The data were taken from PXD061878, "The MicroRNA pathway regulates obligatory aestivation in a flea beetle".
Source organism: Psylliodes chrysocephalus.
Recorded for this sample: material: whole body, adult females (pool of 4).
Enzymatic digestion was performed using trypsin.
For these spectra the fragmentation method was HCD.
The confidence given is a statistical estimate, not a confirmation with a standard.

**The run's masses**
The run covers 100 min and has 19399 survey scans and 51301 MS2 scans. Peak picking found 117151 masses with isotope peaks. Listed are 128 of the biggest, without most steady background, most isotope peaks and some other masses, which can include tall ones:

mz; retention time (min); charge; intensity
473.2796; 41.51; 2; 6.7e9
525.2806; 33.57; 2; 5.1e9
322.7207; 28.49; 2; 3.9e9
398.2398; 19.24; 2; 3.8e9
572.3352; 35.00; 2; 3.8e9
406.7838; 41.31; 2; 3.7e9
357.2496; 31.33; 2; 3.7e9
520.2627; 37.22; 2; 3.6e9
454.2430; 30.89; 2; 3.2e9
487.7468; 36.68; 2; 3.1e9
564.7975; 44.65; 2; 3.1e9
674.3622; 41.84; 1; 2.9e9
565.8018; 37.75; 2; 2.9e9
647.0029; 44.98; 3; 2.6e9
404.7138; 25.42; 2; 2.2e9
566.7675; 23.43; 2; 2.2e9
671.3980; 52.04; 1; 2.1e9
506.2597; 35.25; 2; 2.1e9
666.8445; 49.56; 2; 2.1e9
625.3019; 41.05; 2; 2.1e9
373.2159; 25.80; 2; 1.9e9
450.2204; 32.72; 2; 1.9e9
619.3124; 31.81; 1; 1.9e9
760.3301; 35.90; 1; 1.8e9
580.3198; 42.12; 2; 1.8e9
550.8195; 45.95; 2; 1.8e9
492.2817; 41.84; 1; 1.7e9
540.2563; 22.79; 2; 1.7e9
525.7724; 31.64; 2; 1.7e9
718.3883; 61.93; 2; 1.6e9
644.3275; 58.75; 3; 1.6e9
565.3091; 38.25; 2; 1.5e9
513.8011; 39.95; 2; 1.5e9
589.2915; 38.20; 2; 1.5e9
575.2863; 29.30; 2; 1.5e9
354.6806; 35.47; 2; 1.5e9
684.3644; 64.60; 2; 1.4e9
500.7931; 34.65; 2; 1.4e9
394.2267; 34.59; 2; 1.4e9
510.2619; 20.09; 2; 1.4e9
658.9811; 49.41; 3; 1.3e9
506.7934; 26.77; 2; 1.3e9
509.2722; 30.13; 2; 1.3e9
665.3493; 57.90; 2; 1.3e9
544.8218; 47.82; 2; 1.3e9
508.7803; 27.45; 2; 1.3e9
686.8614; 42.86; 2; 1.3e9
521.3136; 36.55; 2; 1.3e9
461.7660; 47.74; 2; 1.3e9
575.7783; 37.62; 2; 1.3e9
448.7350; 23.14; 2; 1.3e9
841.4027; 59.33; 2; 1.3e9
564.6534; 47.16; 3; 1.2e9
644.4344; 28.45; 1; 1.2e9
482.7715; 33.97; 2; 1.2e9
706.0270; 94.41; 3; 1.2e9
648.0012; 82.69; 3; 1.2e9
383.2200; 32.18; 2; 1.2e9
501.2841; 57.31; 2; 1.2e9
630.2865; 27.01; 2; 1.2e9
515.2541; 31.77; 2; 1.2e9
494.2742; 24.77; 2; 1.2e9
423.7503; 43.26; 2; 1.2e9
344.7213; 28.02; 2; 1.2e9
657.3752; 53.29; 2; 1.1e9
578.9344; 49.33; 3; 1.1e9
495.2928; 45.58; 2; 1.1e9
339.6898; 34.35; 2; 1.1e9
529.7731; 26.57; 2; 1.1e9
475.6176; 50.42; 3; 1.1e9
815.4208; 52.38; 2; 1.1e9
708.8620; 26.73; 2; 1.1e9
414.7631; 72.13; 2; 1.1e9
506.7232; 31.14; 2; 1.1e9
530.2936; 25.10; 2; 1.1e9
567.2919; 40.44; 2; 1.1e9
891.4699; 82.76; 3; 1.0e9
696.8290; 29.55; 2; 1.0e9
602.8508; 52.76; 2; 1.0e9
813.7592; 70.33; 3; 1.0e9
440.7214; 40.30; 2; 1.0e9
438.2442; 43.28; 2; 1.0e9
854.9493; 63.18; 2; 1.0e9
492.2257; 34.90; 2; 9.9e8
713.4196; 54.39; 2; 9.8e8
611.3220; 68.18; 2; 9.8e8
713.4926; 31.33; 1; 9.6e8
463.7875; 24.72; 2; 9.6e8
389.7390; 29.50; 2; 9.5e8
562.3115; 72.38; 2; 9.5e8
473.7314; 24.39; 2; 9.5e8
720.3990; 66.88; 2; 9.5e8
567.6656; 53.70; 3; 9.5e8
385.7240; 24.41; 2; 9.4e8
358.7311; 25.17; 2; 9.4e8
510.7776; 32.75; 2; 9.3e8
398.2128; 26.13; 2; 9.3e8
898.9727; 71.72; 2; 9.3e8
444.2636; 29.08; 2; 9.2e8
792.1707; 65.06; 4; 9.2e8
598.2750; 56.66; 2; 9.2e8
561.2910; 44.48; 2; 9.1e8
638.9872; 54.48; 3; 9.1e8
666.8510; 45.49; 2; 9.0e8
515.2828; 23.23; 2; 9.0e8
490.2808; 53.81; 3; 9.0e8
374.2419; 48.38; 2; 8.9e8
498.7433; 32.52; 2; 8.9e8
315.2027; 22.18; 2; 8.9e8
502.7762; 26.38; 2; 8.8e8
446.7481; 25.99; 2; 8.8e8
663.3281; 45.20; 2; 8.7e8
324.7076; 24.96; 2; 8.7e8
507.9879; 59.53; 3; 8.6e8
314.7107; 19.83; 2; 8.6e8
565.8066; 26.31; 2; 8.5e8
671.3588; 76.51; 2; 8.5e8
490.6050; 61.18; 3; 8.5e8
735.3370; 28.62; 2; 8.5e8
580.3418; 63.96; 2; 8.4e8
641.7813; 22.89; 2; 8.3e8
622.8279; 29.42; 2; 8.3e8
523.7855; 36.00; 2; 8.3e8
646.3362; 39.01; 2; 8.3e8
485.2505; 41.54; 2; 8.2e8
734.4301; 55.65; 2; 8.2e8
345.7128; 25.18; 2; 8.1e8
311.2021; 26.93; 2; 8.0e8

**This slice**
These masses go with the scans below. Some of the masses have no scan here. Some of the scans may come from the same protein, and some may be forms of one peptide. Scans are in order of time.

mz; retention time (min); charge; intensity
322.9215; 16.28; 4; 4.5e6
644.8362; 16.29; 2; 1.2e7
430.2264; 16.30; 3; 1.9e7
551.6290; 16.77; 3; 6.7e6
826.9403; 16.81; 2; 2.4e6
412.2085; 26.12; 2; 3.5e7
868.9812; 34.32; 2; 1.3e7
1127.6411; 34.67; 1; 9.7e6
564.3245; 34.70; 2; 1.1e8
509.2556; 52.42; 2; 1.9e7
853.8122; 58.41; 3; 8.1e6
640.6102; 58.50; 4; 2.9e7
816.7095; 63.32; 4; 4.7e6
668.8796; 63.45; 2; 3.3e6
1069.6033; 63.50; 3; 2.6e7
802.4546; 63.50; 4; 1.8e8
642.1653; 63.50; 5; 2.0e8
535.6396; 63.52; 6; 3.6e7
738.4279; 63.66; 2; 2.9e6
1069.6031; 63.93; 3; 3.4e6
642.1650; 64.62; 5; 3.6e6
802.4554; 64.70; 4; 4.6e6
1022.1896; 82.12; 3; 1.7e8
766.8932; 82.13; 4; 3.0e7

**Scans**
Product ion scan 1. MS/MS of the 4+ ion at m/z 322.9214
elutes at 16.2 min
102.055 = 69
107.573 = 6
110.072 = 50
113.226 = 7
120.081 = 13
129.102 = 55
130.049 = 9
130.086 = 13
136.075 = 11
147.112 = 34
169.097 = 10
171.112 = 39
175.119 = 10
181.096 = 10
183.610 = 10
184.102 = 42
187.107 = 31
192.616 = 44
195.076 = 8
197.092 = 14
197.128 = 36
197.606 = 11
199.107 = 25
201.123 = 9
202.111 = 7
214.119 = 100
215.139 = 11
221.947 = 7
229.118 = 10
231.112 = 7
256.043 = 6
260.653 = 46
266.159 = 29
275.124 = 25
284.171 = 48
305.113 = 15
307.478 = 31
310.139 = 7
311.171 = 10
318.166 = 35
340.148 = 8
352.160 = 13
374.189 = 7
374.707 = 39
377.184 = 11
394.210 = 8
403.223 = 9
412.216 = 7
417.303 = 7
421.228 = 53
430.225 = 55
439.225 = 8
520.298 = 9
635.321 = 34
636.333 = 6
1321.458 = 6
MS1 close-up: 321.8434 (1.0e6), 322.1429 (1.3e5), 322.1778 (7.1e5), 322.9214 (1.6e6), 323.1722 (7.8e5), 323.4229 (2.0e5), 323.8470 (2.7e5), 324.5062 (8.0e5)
Peptide call: VNPTELDVHHK
P(correct): 0.99
Fragment ions:
102.055  E immonium
110.072  H immonium
129.102  y1-H2O
130.086  y1-NH3
147.112  y1
171.112  internal PT-CO
181.096  internal PT-H2O
197.092  b2-NH3
199.107  internal PT
201.123  internal LD-CO
214.119  b2
229.118  internal LD
260.653  y4^2
266.159  y2-H2O
275.124  internal HH
284.171  y2
311.171  b3
318.166  y5^2
352.160  internal DVH
374.707  y6^2
394.210  b4-H2O
412.216  b4
421.228  y3
430.225  y7-H2O^2
439.225  y7^2
520.298  y4
635.321  y5
636.333  b6-H2O

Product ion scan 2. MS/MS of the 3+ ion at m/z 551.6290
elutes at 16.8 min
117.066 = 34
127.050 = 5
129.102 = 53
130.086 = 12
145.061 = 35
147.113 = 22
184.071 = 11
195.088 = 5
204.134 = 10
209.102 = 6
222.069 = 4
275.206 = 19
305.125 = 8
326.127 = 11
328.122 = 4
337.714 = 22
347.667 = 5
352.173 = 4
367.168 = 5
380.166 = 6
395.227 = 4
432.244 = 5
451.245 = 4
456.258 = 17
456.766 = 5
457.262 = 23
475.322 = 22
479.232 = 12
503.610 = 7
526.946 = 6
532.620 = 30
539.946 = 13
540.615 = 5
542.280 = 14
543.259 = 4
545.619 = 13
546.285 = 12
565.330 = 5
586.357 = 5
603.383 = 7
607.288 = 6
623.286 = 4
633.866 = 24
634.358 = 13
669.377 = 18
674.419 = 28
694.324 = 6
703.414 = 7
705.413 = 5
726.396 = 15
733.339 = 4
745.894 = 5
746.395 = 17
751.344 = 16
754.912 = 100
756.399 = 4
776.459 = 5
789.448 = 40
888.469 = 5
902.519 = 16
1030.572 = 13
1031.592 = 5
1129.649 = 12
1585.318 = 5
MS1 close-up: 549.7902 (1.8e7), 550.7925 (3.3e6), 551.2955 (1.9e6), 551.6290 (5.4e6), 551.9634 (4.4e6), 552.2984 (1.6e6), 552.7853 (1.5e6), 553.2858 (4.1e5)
Peptide call: GSGNAHVQIDAQSIKK
P(correct): 0.99
Fragment ions:
117.066  a2
127.050  b2-H2O
129.102  y1-H2O
130.086  y1-NH3
145.061  b2
147.113  y1
184.071  b3-H2O
209.102  internal AH
275.206  y2
337.714  y6^2
367.168  b8-H2O^2
380.166  internal GNAH
395.227  y7^2
475.322  y4
503.610  y14^3
532.620  y15^3
545.619  precursor-H2O^3
565.330  y10^2
586.357  y5-NH3
603.383  y5
623.286  b7
633.866  y11^2
669.377  y12^2
674.419  y6
726.396  y13^2
733.339  b8-H2O
745.894  y14-H2O^2
746.395  y14-NH3^2
751.344  b8
754.912  y14^2
789.448  y7
902.519  y8
1030.572  y9
1129.649  y10

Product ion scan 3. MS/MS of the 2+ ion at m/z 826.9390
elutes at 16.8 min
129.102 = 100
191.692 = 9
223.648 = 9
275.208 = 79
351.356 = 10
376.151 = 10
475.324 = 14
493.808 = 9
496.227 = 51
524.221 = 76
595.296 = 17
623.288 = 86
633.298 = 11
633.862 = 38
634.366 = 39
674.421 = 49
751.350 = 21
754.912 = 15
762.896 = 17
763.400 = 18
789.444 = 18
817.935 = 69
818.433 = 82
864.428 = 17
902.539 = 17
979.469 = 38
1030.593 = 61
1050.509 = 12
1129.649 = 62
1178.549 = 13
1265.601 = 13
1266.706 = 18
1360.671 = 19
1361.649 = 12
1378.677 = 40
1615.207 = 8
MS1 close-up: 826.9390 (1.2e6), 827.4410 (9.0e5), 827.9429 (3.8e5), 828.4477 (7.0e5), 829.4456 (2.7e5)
The same neutral mass as scan 2, in a different charge state and at about the same time. Shared peaks include that scan's y4, y6, y7, y8, y9, y10, y11^2 and y14^2.
Peptide call: GSGNAHVQIDAQSIKK
P(correct): 0.99
Fragment ions:
129.102  y1-H2O
275.208  y2
475.324  y4
496.227  a6
524.221  b6
595.296  a7
623.288  b7
633.298  b13^2
633.862  y11^2
634.366  y11^2 M+1
674.421  y6
751.350  b8
754.912  y14^2
789.444  y7
817.935  precursor-H2O^2
818.433  precursor-NH3^2
864.428  b9
902.539  y8
979.469  b10
1030.593  y9
1050.509  b11
1129.649  y10
1178.549  b12
1265.601  b13
1266.706  y11
1360.671  b14-H2O
1361.649  b14-NH3
1378.677  b14

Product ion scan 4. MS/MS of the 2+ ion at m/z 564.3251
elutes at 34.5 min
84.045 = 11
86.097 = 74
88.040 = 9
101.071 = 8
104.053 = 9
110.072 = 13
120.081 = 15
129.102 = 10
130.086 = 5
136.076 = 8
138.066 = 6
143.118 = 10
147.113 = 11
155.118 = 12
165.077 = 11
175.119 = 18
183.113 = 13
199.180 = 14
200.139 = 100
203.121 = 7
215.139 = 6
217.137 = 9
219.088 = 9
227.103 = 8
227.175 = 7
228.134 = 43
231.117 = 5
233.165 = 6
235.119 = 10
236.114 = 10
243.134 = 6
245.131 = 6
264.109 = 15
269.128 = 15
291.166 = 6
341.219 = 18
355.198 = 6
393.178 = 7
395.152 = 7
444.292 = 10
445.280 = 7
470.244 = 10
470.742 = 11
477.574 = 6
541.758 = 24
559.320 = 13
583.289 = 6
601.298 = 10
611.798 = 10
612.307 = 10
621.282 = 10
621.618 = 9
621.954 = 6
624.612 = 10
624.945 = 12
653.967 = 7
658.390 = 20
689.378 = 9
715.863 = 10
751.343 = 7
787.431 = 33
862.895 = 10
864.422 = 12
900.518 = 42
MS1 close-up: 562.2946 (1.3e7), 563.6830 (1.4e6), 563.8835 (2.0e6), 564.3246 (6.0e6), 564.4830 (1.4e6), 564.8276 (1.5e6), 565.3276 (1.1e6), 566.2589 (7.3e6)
Peptide call: NLLEVNGQLK
P(correct): 0.99
Fragment ions:
84.045  E-H2O immonium
86.097  L/I immonium
101.071  Q immonium
129.102  y1-H2O
130.086  y1-NH3
147.113  y1
199.180  internal LL-CO
200.139  a2
215.139  internal LE-CO
227.175  internal LL
228.134  b2
243.134  internal LE
341.219  b3
445.280  y4
559.320  y5
658.390  y6
787.431  y7
900.518  y8

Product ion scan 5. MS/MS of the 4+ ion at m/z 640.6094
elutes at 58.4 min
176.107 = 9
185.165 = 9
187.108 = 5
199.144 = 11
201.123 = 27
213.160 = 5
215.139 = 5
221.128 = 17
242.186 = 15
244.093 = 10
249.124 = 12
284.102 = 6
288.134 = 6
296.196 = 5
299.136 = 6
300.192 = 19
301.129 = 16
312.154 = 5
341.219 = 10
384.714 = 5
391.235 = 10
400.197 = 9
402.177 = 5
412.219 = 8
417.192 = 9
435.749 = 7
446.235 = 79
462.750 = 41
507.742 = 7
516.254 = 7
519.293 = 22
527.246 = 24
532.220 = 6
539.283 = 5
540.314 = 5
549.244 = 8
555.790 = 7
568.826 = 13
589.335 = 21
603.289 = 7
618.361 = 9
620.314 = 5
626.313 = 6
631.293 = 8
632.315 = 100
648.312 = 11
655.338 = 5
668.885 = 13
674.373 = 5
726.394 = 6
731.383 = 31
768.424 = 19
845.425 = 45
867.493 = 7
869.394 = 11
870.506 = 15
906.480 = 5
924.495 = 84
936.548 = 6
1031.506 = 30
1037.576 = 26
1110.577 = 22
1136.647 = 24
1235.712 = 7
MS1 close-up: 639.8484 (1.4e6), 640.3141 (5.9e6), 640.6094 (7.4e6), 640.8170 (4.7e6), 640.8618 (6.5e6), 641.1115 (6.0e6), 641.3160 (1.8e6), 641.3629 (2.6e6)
Peptide call: IKPSNIDVGADLTVVLPTHPTPFK
P(correct): 0.99
Fragment ions:
242.186  b2
244.093  internal GAD
299.136  internal PSN
300.192  internal TVV
384.714  b7^2
391.235  y3
412.219  internal PSNI
462.750  y8^2
519.293  y9^2
527.246  internal PSNID
540.314  b5
555.790  b11^2
568.826  y10^2
589.335  y5
618.361  y11^2
626.313  internal PSNIDV
668.885  y12^2
726.394  y6
768.424  b7
867.493  b8
906.480  y8-H2O
924.495  y8
1037.576  y9
1110.577  b11
1136.647  y10
1235.712  y11

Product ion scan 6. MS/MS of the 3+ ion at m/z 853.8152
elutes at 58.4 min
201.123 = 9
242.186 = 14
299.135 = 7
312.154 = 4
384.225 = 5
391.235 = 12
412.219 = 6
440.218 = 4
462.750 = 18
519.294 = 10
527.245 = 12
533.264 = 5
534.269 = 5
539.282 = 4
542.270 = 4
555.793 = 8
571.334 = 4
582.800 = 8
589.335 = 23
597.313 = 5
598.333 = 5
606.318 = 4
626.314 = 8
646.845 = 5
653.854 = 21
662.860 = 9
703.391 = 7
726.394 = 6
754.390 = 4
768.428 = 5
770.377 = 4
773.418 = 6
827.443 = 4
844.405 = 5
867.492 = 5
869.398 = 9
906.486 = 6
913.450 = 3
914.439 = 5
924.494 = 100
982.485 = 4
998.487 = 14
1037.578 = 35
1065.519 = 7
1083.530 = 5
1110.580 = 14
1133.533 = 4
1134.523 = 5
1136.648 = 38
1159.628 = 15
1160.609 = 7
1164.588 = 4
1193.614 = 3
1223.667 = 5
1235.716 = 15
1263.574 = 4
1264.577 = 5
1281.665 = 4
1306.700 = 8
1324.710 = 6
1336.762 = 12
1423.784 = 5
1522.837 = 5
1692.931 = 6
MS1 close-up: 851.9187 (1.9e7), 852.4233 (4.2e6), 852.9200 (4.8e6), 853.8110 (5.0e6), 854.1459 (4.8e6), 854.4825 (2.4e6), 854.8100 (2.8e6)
Same neutral mass as scan 5, in a different charge state and at about the same time. Shared peaks include that scan's y5, y6, y8, y8^2, y9, y9^2, y10 and y11.
Peptide call: IKPSNIDVGADLTVVLPTHPTPFK
P(correct): 0.99
Fragment ions:
201.123  internal TV
242.186  b2
299.135  internal PSN
391.235  y3
412.219  internal PSNI
462.750  y8^2
519.294  y9^2
527.245  internal PSNID
534.269  internal PTHPT
555.793  b11^2
589.335  y5
626.314  internal PSNIDV
653.854  b13-H2O^2
662.860  b13^2
703.391  b14-H2O^2
726.394  y6
768.428  b7
773.418  y22^3
827.443  y7
867.492  b8
906.486  y8-H2O
924.494  y8
1037.578  y9
1110.580  b11
1136.648  y10
1159.628  y22^2
1223.667  b12
1235.716  y11
1306.700  b13-H2O
1324.710  b13
1336.762  y12
1423.784  b14
1522.837  b15
1692.931  y16

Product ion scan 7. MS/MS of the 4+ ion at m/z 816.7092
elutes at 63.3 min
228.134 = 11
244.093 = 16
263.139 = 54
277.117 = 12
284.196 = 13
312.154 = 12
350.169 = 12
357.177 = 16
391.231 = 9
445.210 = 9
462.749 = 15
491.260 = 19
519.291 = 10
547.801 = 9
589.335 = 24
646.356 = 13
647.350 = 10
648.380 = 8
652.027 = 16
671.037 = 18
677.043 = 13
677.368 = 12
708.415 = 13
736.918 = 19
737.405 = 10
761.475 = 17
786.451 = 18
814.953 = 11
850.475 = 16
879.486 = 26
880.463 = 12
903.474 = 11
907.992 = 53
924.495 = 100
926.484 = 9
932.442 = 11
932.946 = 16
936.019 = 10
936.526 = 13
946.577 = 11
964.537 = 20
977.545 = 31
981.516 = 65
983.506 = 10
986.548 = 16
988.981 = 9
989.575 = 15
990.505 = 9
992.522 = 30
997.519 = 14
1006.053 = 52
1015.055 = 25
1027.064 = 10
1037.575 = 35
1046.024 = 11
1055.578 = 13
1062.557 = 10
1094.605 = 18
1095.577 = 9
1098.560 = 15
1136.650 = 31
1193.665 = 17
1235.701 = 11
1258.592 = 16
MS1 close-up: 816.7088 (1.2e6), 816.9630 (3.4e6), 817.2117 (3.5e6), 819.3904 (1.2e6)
Compared with scan 6, this peptide measures about 704.38 Da heavier. Recurring here: that scan's y3, y5, y8, y8^2, y9, y9^2, y10 and y11. Shifted by that mass, divided by the ion's charge: scan 6's b2 to 946.577 (b8 here), b11^2 to 907.992 (b17^2 here), b13^2 to 1015.055 (b19^2 here).
Peptide call: GLILHNIK[+57.0215]PSNIDVGADLTVVLPTHPTPFK
P(correct): 0.80
Other contenders: GLILHNIKPSNID[+57.0215]VGADLTVVLPTHPTPFK, 0.05; another sequence or form, 0.15
The fragments leave the site open.
Fragment ions for the first candidate:
228.134  internal NI
244.093  internal GAD
284.196  b3
357.177  internal GADL
391.231  y3
462.749  y8^2
519.291  y9^2
589.335  y5
648.380  b6
677.043  b19^3
736.918  b13^2
761.475  b7
786.451  b14^2
814.953  b15^2
850.475  b16^2
907.992  b17^2
924.495  y8
946.577  b8
964.537  b18^2
1006.053  b19-H2O^2
1015.055  b19^2
1037.575  y9
1055.578  b20-H2O^2
1136.650  y10
1235.701  y11

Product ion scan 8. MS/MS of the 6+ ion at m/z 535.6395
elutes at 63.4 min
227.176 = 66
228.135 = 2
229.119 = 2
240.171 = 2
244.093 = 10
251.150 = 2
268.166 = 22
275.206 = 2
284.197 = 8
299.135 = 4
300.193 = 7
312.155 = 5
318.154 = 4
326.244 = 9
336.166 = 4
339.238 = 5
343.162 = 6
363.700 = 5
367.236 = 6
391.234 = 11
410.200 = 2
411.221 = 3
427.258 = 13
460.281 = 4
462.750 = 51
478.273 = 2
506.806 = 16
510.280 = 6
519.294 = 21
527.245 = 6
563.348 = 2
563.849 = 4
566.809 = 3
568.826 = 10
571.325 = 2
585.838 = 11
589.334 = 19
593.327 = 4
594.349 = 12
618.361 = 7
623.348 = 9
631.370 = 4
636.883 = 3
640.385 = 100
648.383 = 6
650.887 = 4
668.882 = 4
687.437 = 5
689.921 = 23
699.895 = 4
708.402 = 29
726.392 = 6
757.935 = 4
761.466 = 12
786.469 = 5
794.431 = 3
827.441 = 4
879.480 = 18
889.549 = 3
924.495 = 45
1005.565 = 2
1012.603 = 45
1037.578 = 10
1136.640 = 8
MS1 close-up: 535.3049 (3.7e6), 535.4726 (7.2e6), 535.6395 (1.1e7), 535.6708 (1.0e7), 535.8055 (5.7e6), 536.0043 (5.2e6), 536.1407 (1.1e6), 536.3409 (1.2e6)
Peptide call: GLILHNIKPSNIDVGADLTVVLPTHPTPFK selected as M+2
P(correct): 0.99
Fragment ions:
227.176  internal LI
228.135  internal NI
229.119  internal ID
244.093  internal GAD
251.150  internal LH
284.197  b3
299.135  internal PSN
300.193  internal TVV
318.154  internal PTH-H2O
336.166  internal PTH
339.238  internal IKP
343.162  internal NID
363.700  y6^2
391.234  y3
462.750  y8^2
478.273  internal ILHN
519.294  y9^2
527.245  internal PSNID
568.826  y10^2
571.325  y5-H2O
585.838  b11-NH3^2
589.334  y5
594.349  b11^2
618.361  y11^2
648.383  b6
650.887  b12^2
668.882  y12^2
699.895  b13-NH3^2
708.402  b13^2
726.392  y6
757.935  b14^2
761.466  b7
827.441  y7
879.480  b17^2
924.495  y8
1037.578  y9
1136.640  y10

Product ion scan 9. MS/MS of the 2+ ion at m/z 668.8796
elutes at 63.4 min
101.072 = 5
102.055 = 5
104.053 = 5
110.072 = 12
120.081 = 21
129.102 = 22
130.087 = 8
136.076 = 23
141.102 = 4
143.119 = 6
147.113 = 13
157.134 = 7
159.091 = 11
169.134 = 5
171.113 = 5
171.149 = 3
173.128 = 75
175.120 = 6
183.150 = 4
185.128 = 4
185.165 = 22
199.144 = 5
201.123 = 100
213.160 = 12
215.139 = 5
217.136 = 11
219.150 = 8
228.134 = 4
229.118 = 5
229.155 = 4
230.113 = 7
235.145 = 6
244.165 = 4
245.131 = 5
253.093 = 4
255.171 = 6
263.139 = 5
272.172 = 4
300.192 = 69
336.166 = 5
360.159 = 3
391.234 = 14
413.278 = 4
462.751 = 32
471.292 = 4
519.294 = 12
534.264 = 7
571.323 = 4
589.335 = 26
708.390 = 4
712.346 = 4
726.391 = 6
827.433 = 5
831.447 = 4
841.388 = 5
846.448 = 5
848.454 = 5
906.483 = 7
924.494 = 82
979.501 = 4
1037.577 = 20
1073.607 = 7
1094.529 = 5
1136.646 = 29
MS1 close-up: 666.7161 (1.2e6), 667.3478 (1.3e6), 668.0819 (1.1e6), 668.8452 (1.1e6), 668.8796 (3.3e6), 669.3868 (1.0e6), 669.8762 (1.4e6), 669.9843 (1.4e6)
Compared with scan 5, the neutral mass is about 1222.66 Da lighter. Recurring here: that scan's y3, y5, y6, y8, y8^2, y9, y9^2 and y10.
Peptide call: TVVLPTHPTPFK
P(correct): 0.90
Fragment ions:
110.072  H immonium
120.081  F immonium
129.102  y1-H2O
130.087  y1-NH3
147.113  y1
171.149  internal VV-CO
173.128  a2
185.165  internal VL-CO
199.144  internal VV
201.123  b2
213.160  internal VL
245.131  internal PF
300.192  b3
336.166  internal PTH
391.234  y3
413.278  b4
462.751  y8^2
519.294  y9^2
534.264  internal PTHPT
571.323  y5-H2O
589.335  y5
708.390  y6-H2O
726.391  y6
827.433  y7
906.483  y8-H2O
924.494  y8
1037.577  y9
1136.646  y10

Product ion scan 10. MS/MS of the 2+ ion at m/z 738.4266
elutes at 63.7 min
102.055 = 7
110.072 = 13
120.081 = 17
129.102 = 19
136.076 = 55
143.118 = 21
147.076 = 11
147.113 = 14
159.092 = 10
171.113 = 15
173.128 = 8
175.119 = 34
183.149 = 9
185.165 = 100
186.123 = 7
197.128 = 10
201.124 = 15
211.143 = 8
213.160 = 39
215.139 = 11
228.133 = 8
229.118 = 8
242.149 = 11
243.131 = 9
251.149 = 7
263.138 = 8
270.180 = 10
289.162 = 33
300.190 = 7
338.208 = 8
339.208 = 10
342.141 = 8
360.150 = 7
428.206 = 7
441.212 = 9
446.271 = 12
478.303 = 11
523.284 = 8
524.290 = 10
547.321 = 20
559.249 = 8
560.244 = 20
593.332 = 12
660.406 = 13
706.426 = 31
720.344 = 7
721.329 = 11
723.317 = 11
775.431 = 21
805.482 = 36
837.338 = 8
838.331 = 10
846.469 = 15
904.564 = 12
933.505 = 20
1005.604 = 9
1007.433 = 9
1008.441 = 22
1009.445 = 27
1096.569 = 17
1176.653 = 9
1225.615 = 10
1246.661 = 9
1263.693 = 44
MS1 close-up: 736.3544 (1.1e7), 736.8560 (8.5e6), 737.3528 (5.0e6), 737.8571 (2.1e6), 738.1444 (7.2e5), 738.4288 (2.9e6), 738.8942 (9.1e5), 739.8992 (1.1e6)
Peptide call: VISGNTVVIDAFIK
P(correct): 0.99
Fragment ions:
120.081  F immonium
129.102  y1-H2O
147.113  y1
185.165  a2
213.160  b2
300.190  b3
339.208  b4-H2O
360.150  internal SGNT
478.303  y4
593.332  y5
706.426  y6
805.482  y7
904.564  y8
1005.604  y9
1176.653  y11
1246.661  y12-NH3
1263.693  y12

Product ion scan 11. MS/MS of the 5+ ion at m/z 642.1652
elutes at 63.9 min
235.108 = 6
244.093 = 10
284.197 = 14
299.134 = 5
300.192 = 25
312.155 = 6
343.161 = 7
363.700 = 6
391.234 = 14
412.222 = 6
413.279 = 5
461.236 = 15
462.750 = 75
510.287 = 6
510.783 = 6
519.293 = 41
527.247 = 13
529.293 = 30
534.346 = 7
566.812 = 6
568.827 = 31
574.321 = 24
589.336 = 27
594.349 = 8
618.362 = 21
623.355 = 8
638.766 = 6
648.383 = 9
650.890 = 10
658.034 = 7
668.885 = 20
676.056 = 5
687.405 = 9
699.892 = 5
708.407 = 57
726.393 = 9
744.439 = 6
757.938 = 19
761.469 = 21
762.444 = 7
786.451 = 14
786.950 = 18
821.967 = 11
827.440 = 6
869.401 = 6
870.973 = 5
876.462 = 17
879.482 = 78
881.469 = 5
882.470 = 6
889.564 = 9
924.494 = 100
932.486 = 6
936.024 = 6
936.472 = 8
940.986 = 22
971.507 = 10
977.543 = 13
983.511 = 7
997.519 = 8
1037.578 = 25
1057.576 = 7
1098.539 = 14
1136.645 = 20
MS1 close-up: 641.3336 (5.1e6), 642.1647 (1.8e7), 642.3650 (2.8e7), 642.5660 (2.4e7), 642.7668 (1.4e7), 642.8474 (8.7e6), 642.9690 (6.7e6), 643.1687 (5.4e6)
Relative to scan 6, this peptide measures about 647.37 Da heavier. Shared peaks include that scan's y5, y6, y7, y8, y8^2, y9, y9^2 and y10. Shifted by that mass, divided by the ion's charge: that scan's b2 to 889.564 (b8 here), b11^2 to 879.482 (b17^2 here).
Peptide call: GLILHNIKPSNIDVGADLTVVLPTHPTPFK
P(correct): 0.99
Fragment ions:
244.093  internal GAD
284.197  b3
299.134  internal PSN
300.192  internal TVV
343.161  internal NID
363.700  y6^2
391.234  y3
412.222  internal PSNI
413.279  internal LTVV
462.750  y8^2
510.287  y9-H2O^2
510.783  y9-NH3^2
519.293  y9^2
527.247  internal PSNID
534.346  b5
568.827  y10^2
589.336  y5
594.349  b11^2
618.362  y11^2
638.766  precursor-NH3^5
648.383  b6
650.890  b12^2
658.034  b19^3
668.885  y12^2
699.892  b13-NH3^2
708.407  b13^2
726.393  y6
744.439  b7-NH3
757.938  b14^2
761.469  b7
786.451  b15^2
786.950  b15^2 M+1
821.967  b16^2
827.440  y7
870.973  b17-NH3^2
879.482  b17^2
889.564  b8
924.494  y8
936.024  b18^2
977.543  b19-H2O^2
1037.578  y9
1136.645  y10

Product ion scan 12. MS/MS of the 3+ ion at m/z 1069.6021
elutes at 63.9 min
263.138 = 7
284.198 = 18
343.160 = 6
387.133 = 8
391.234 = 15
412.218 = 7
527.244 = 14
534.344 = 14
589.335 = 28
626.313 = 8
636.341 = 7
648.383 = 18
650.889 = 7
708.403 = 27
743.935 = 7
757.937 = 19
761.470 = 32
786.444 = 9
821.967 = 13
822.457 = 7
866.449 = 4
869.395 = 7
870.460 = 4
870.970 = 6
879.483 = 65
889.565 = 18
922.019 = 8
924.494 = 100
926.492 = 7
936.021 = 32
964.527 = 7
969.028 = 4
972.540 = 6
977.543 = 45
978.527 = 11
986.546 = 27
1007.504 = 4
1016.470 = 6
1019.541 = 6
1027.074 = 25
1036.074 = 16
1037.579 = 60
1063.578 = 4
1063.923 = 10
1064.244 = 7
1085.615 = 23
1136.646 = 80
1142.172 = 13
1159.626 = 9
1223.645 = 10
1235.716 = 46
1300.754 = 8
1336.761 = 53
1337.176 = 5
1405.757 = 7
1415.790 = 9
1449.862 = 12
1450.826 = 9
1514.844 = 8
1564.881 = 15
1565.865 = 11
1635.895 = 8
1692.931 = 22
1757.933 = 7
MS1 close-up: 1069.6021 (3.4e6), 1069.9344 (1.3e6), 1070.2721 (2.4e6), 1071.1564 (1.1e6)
The same neutral mass as scan 11, at another charge and at about the same time. Recurring here: scan 11's b16^2, b17^2, b18^2, y3, y5, y8, y9 and y10.
Peptide call: GLILHNIKPSNIDVGADLTVVLPTHPTPFK
P(correct): 0.99
Fragment ions:
284.198  b3
343.160  internal NID
391.234  y3
412.218  internal PSNI
527.244  internal PSNID
534.344  b5
589.335  y5
626.313  internal PSNIDV
648.383  b6
650.889  b12^2
708.403  b13^2
757.937  b14^2
761.470  b7
786.444  b15^2
821.967  b16^2
870.970  b17-NH3^2
879.483  b17^2
889.565  b8
924.494  y8
936.021  b18^2
977.543  b19-H2O^2
986.546  b19^2
1027.074  b20-H2O^2
1036.074  b20^2
1037.579  y9
1063.923  precursor-NH3^3
1085.615  b21^2
1136.646  y10
1142.172  b22^2
1159.626  y22^2
1235.716  y11
1300.754  b12
1336.761  y12
1405.757  y26^2
1415.790  b13
1449.862  y13
1514.844  b14
1564.881  y14
1635.895  y15
1692.931  y16
1757.933  b17

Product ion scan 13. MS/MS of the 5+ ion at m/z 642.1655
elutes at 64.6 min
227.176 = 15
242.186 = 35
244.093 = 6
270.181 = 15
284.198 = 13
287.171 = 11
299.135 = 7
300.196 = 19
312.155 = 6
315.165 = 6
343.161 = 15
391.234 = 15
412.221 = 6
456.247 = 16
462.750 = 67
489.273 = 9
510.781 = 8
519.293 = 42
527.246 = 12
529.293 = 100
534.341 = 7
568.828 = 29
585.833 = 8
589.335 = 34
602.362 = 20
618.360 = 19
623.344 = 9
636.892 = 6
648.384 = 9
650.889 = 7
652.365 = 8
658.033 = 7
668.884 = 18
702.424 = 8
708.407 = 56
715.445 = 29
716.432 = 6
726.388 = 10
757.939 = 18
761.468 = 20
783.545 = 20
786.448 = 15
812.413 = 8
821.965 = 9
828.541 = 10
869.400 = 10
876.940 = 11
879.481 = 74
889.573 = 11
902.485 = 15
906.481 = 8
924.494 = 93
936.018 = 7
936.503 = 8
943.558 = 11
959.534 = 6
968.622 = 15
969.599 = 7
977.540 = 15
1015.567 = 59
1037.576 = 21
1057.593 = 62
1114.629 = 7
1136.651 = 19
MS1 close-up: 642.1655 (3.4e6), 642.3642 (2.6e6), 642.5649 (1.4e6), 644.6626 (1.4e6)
The same precursor as scan 11. The peaks in common include scan 11's y8, y8^2, y9, y9^2, y10, y10^2, y11^2 and y12^2.
Peptide call: GLILHNIKPSNIDVGADLTVVLPTHPTPFK
P(correct): 0.99
Fragment ions:
227.176  internal LI
242.186  internal IK
244.093  internal GAD
284.198  b3
299.135  internal PSN
315.165  internal SNI
343.161  internal NID
391.234  y3
412.221  internal PSNI
462.750  y8^2
510.781  y9-NH3^2
519.293  y9^2
527.246  internal PSNID
534.341  b5
568.828  y10^2
585.833  b11-NH3^2
589.335  y5
618.360  y11^2
648.384  b6
650.889  b12^2
658.033  b19^3
668.884  y12^2
708.407  b13^2
726.388  y6
757.939  b14^2
761.468  b7
786.448  b15^2
821.965  b16^2
879.481  b17^2
889.573  b8
906.481  y8-H2O
924.494  y8
936.018  b18^2
969.599  b9-NH3
977.540  b19-H2O^2
1037.576  y9
1136.651  y10

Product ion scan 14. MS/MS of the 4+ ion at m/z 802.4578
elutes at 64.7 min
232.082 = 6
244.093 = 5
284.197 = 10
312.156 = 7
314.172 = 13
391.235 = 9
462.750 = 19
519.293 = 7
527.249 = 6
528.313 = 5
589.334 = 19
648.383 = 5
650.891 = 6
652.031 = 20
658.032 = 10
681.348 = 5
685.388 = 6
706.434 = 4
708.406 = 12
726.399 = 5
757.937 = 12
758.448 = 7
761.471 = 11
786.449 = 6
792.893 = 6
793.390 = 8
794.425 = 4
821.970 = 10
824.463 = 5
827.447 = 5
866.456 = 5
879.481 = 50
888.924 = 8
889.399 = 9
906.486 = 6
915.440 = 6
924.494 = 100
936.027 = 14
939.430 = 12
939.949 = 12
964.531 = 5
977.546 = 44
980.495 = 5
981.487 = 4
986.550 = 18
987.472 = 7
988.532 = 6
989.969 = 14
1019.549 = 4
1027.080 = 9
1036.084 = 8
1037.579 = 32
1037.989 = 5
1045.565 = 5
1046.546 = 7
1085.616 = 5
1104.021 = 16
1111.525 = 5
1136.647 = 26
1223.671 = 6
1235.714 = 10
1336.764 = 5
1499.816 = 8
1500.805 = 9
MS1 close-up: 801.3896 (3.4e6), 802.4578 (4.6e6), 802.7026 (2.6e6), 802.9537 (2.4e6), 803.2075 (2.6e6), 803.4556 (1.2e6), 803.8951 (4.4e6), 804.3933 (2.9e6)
Same neutral mass as scan 13, in a different charge state and at about the same time. The peaks in common include that scan's y3, y5, y6, y8, y8^2, y9, y9^2 and y10.
Peptide call: GLILHNIKPSNIDVGADLTVVLPTHPTPFK
P(correct): 0.99
Fragment ions:
244.093  internal GAD
284.197  b3
391.235  y3
462.750  y8^2
519.293  y9^2
527.249  internal PSNID
589.334  y5
648.383  b6
650.891  b12^2
658.032  b19^3
708.406  b13^2
726.399  y6
757.937  b14^2
761.471  b7
786.449  b15^2
821.970  b16^2
827.447  y7
879.481  b17^2
906.486  y8-H2O
924.494  y8
936.027  b18^2
977.546  b19-H2O^2
986.550  b19^2
1027.080  b20-H2O^2
1036.084  b20^2
1037.579  y9
1085.616  b21^2
1136.647  y10
1223.671  y23^2
1235.714  y11
1336.764  y12

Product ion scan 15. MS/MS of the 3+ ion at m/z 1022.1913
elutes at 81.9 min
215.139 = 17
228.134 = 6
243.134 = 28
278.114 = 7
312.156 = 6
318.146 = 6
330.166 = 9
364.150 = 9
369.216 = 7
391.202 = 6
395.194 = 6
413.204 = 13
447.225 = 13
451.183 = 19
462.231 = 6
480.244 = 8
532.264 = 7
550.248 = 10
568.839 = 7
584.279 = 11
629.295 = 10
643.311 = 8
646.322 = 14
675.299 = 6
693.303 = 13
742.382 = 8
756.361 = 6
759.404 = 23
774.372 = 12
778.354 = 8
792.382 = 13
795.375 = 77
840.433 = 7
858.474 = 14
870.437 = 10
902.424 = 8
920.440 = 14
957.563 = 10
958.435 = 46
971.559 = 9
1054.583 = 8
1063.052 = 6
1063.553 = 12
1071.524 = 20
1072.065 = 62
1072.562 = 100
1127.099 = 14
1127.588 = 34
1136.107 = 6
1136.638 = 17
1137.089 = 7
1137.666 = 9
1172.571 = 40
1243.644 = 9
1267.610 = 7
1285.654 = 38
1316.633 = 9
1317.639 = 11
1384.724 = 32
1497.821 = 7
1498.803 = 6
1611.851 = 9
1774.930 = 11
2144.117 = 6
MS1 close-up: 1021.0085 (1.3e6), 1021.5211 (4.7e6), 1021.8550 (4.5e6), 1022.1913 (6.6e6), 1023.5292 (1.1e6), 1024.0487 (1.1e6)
Peptide call: LESTFDVQPGTIYNIVLTLYPNHGQDK selected as M+2
P(correct): 0.99
Fragment ions:
215.139  a2
228.134  internal VQ
243.134  b2
278.114  internal YN
312.156  b3-H2O
330.166  b3
364.150  internal TFD
369.216  internal PGTI
413.204  b4-H2O
447.225  y4
451.183  internal STFD
584.279  y5
646.322  internal PGTIYN
675.299  b6-H2O
693.303  b6
774.372  b7-H2O
778.354  y7-NH3
792.382  b7
795.375  y7
902.424  b8-H2O
920.440  b8
958.435  y8
1063.052  y19-H2O^2
1063.553  y19-NH3^2
1071.524  y9
1072.065  y19^2
1072.562  y19^2 M+1
1127.588  y20-NH3^2
1172.571  y10
1285.654  y11
1384.724  y12
1497.821  y13
1611.851  y14
1774.930  y15

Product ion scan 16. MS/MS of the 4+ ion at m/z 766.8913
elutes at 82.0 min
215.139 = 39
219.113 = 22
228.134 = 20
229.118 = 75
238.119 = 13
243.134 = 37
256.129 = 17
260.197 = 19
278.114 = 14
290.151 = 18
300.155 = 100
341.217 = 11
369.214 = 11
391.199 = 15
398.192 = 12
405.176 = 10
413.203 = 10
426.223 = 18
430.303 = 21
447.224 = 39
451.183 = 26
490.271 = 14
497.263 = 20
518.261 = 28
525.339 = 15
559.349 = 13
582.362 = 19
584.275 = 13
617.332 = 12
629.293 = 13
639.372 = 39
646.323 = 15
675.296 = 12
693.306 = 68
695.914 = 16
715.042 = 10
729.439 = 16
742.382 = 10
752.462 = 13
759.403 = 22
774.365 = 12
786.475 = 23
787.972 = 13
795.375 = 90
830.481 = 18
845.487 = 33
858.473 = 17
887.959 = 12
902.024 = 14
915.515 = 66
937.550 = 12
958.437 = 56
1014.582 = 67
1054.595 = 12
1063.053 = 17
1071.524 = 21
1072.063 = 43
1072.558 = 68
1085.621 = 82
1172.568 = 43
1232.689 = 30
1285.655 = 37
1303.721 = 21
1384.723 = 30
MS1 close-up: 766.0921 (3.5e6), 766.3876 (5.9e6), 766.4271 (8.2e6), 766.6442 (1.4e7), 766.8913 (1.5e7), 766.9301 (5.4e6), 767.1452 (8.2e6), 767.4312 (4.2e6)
Peptide call: LESTFDVQPGTIYNIVLTLYPNHGQDK selected as M+2
P(correct): 0.80
Other contenders: LESTFDVQ[+0.9840]PGTIYNIVLTLYPNHGQDK selected as M+1, 0.10
The 1 Da shift has two readings: isotope or deamidation.
Fragment ions for the first candidate:
215.139  a2
238.119  internal PGT-H2O
243.134  b2
256.129  internal PGT
369.214  internal PGTI
391.199  internal IYN
398.192  y7^2
413.203  b4-H2O
447.224  y4
451.183  internal STFD
584.275  y5
646.323  internal PGTIYN
675.296  b6-H2O
693.306  b6
715.042  y19^3
774.365  b7-H2O
795.375  y7
887.959  y15^2
958.437  y8
1063.053  y19-H2O^2
1071.524  y9
1072.063  y19^2
1072.558  y19^2 M+1
1172.568  y10
1285.655  y11
1384.723  y12

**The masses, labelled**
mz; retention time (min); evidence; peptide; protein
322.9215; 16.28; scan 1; VNPTELDVHHK; Apolipophorin (A0A9P0CET2)
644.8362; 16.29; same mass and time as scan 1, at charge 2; VNPTELDVHHK; Apolipophorin (A0A9P0CET2)
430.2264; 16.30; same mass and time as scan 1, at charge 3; VNPTELDVHHK; Apolipophorin (A0A9P0CET2)
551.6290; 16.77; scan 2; GSGNAHVQIDAQSIKK; Apolipophorin (A0A9P0CET2)
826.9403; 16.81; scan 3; GSGNAHVQIDAQSIKK; Apolipophorin (A0A9P0CET2)
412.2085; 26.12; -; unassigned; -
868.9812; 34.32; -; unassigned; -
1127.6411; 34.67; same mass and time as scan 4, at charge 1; NLLEVNGQLK; Apolipophorin (A0A9P0CET2)
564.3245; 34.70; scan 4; NLLEVNGQLK; Apolipophorin (A0A9P0CET2)
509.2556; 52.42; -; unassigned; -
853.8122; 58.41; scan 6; IKPSNIDVGADLTVVLPTHPTPFK; Apolipophorin (A0A9P0CET2)
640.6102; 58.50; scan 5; IKPSNIDVGADLTVVLPTHPTPFK; Apolipophorin (A0A9P0CET2)
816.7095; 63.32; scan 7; GLILHNIK[+57.0215]PSNIDVGADLTVVLPTHPTPFK (site uncertain); Apolipophorin (A0A9P0CET2)
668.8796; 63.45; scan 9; TVVLPTHPTPFK; Apolipophorin (A0A9P0CET2)
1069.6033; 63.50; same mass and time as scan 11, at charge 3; GLILHNIKPSNIDVGADLTVVLPTHPTPFK; Apolipophorin (A0A9P0CET2)
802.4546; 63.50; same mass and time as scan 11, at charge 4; GLILHNIKPSNIDVGADLTVVLPTHPTPFK; Apolipophorin (A0A9P0CET2)
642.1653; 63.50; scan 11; GLILHNIKPSNIDVGADLTVVLPTHPTPFK; Apolipophorin (A0A9P0CET2)
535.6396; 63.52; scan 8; GLILHNIKPSNIDVGADLTVVLPTHPTPFK selected as M+2; Apolipophorin (A0A9P0CET2)
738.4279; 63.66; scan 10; VISGNTVVIDAFIK; Apolipophorin (A0A9P0CET2)
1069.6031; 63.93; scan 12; GLILHNIKPSNIDVGADLTVVLPTHPTPFK; Apolipophorin (A0A9P0CET2)
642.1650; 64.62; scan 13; GLILHNIKPSNIDVGADLTVVLPTHPTPFK; Apolipophorin (A0A9P0CET2)
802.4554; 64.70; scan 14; GLILHNIKPSNIDVGADLTVVLPTHPTPFK; Apolipophorin (A0A9P0CET2)
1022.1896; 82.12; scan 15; LESTFDVQPGTIYNIVLTLYPNHGQDK selected as M+2; Apolipophorin (A0A9P0CET2)
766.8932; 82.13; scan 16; LESTFDVQPGTIYNIVLTLYPNHGQDK selected as M+2 (uncertain); Apolipophorin (A0A9P0CET2)

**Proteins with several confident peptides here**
- Scans 1, 2, 3, 4, 5, 6, 7, 8, 9, 10, 11, 12, 13, 14, 15 and 16: 8 peptides of Apolipophorin (PSYICH_LOCUS3168, A0A9P0CET2). These scans cover residues 1347-1376, 1383-1407, 1424-1433, 1437-1452 and 1456-1482 of its 3356 residues.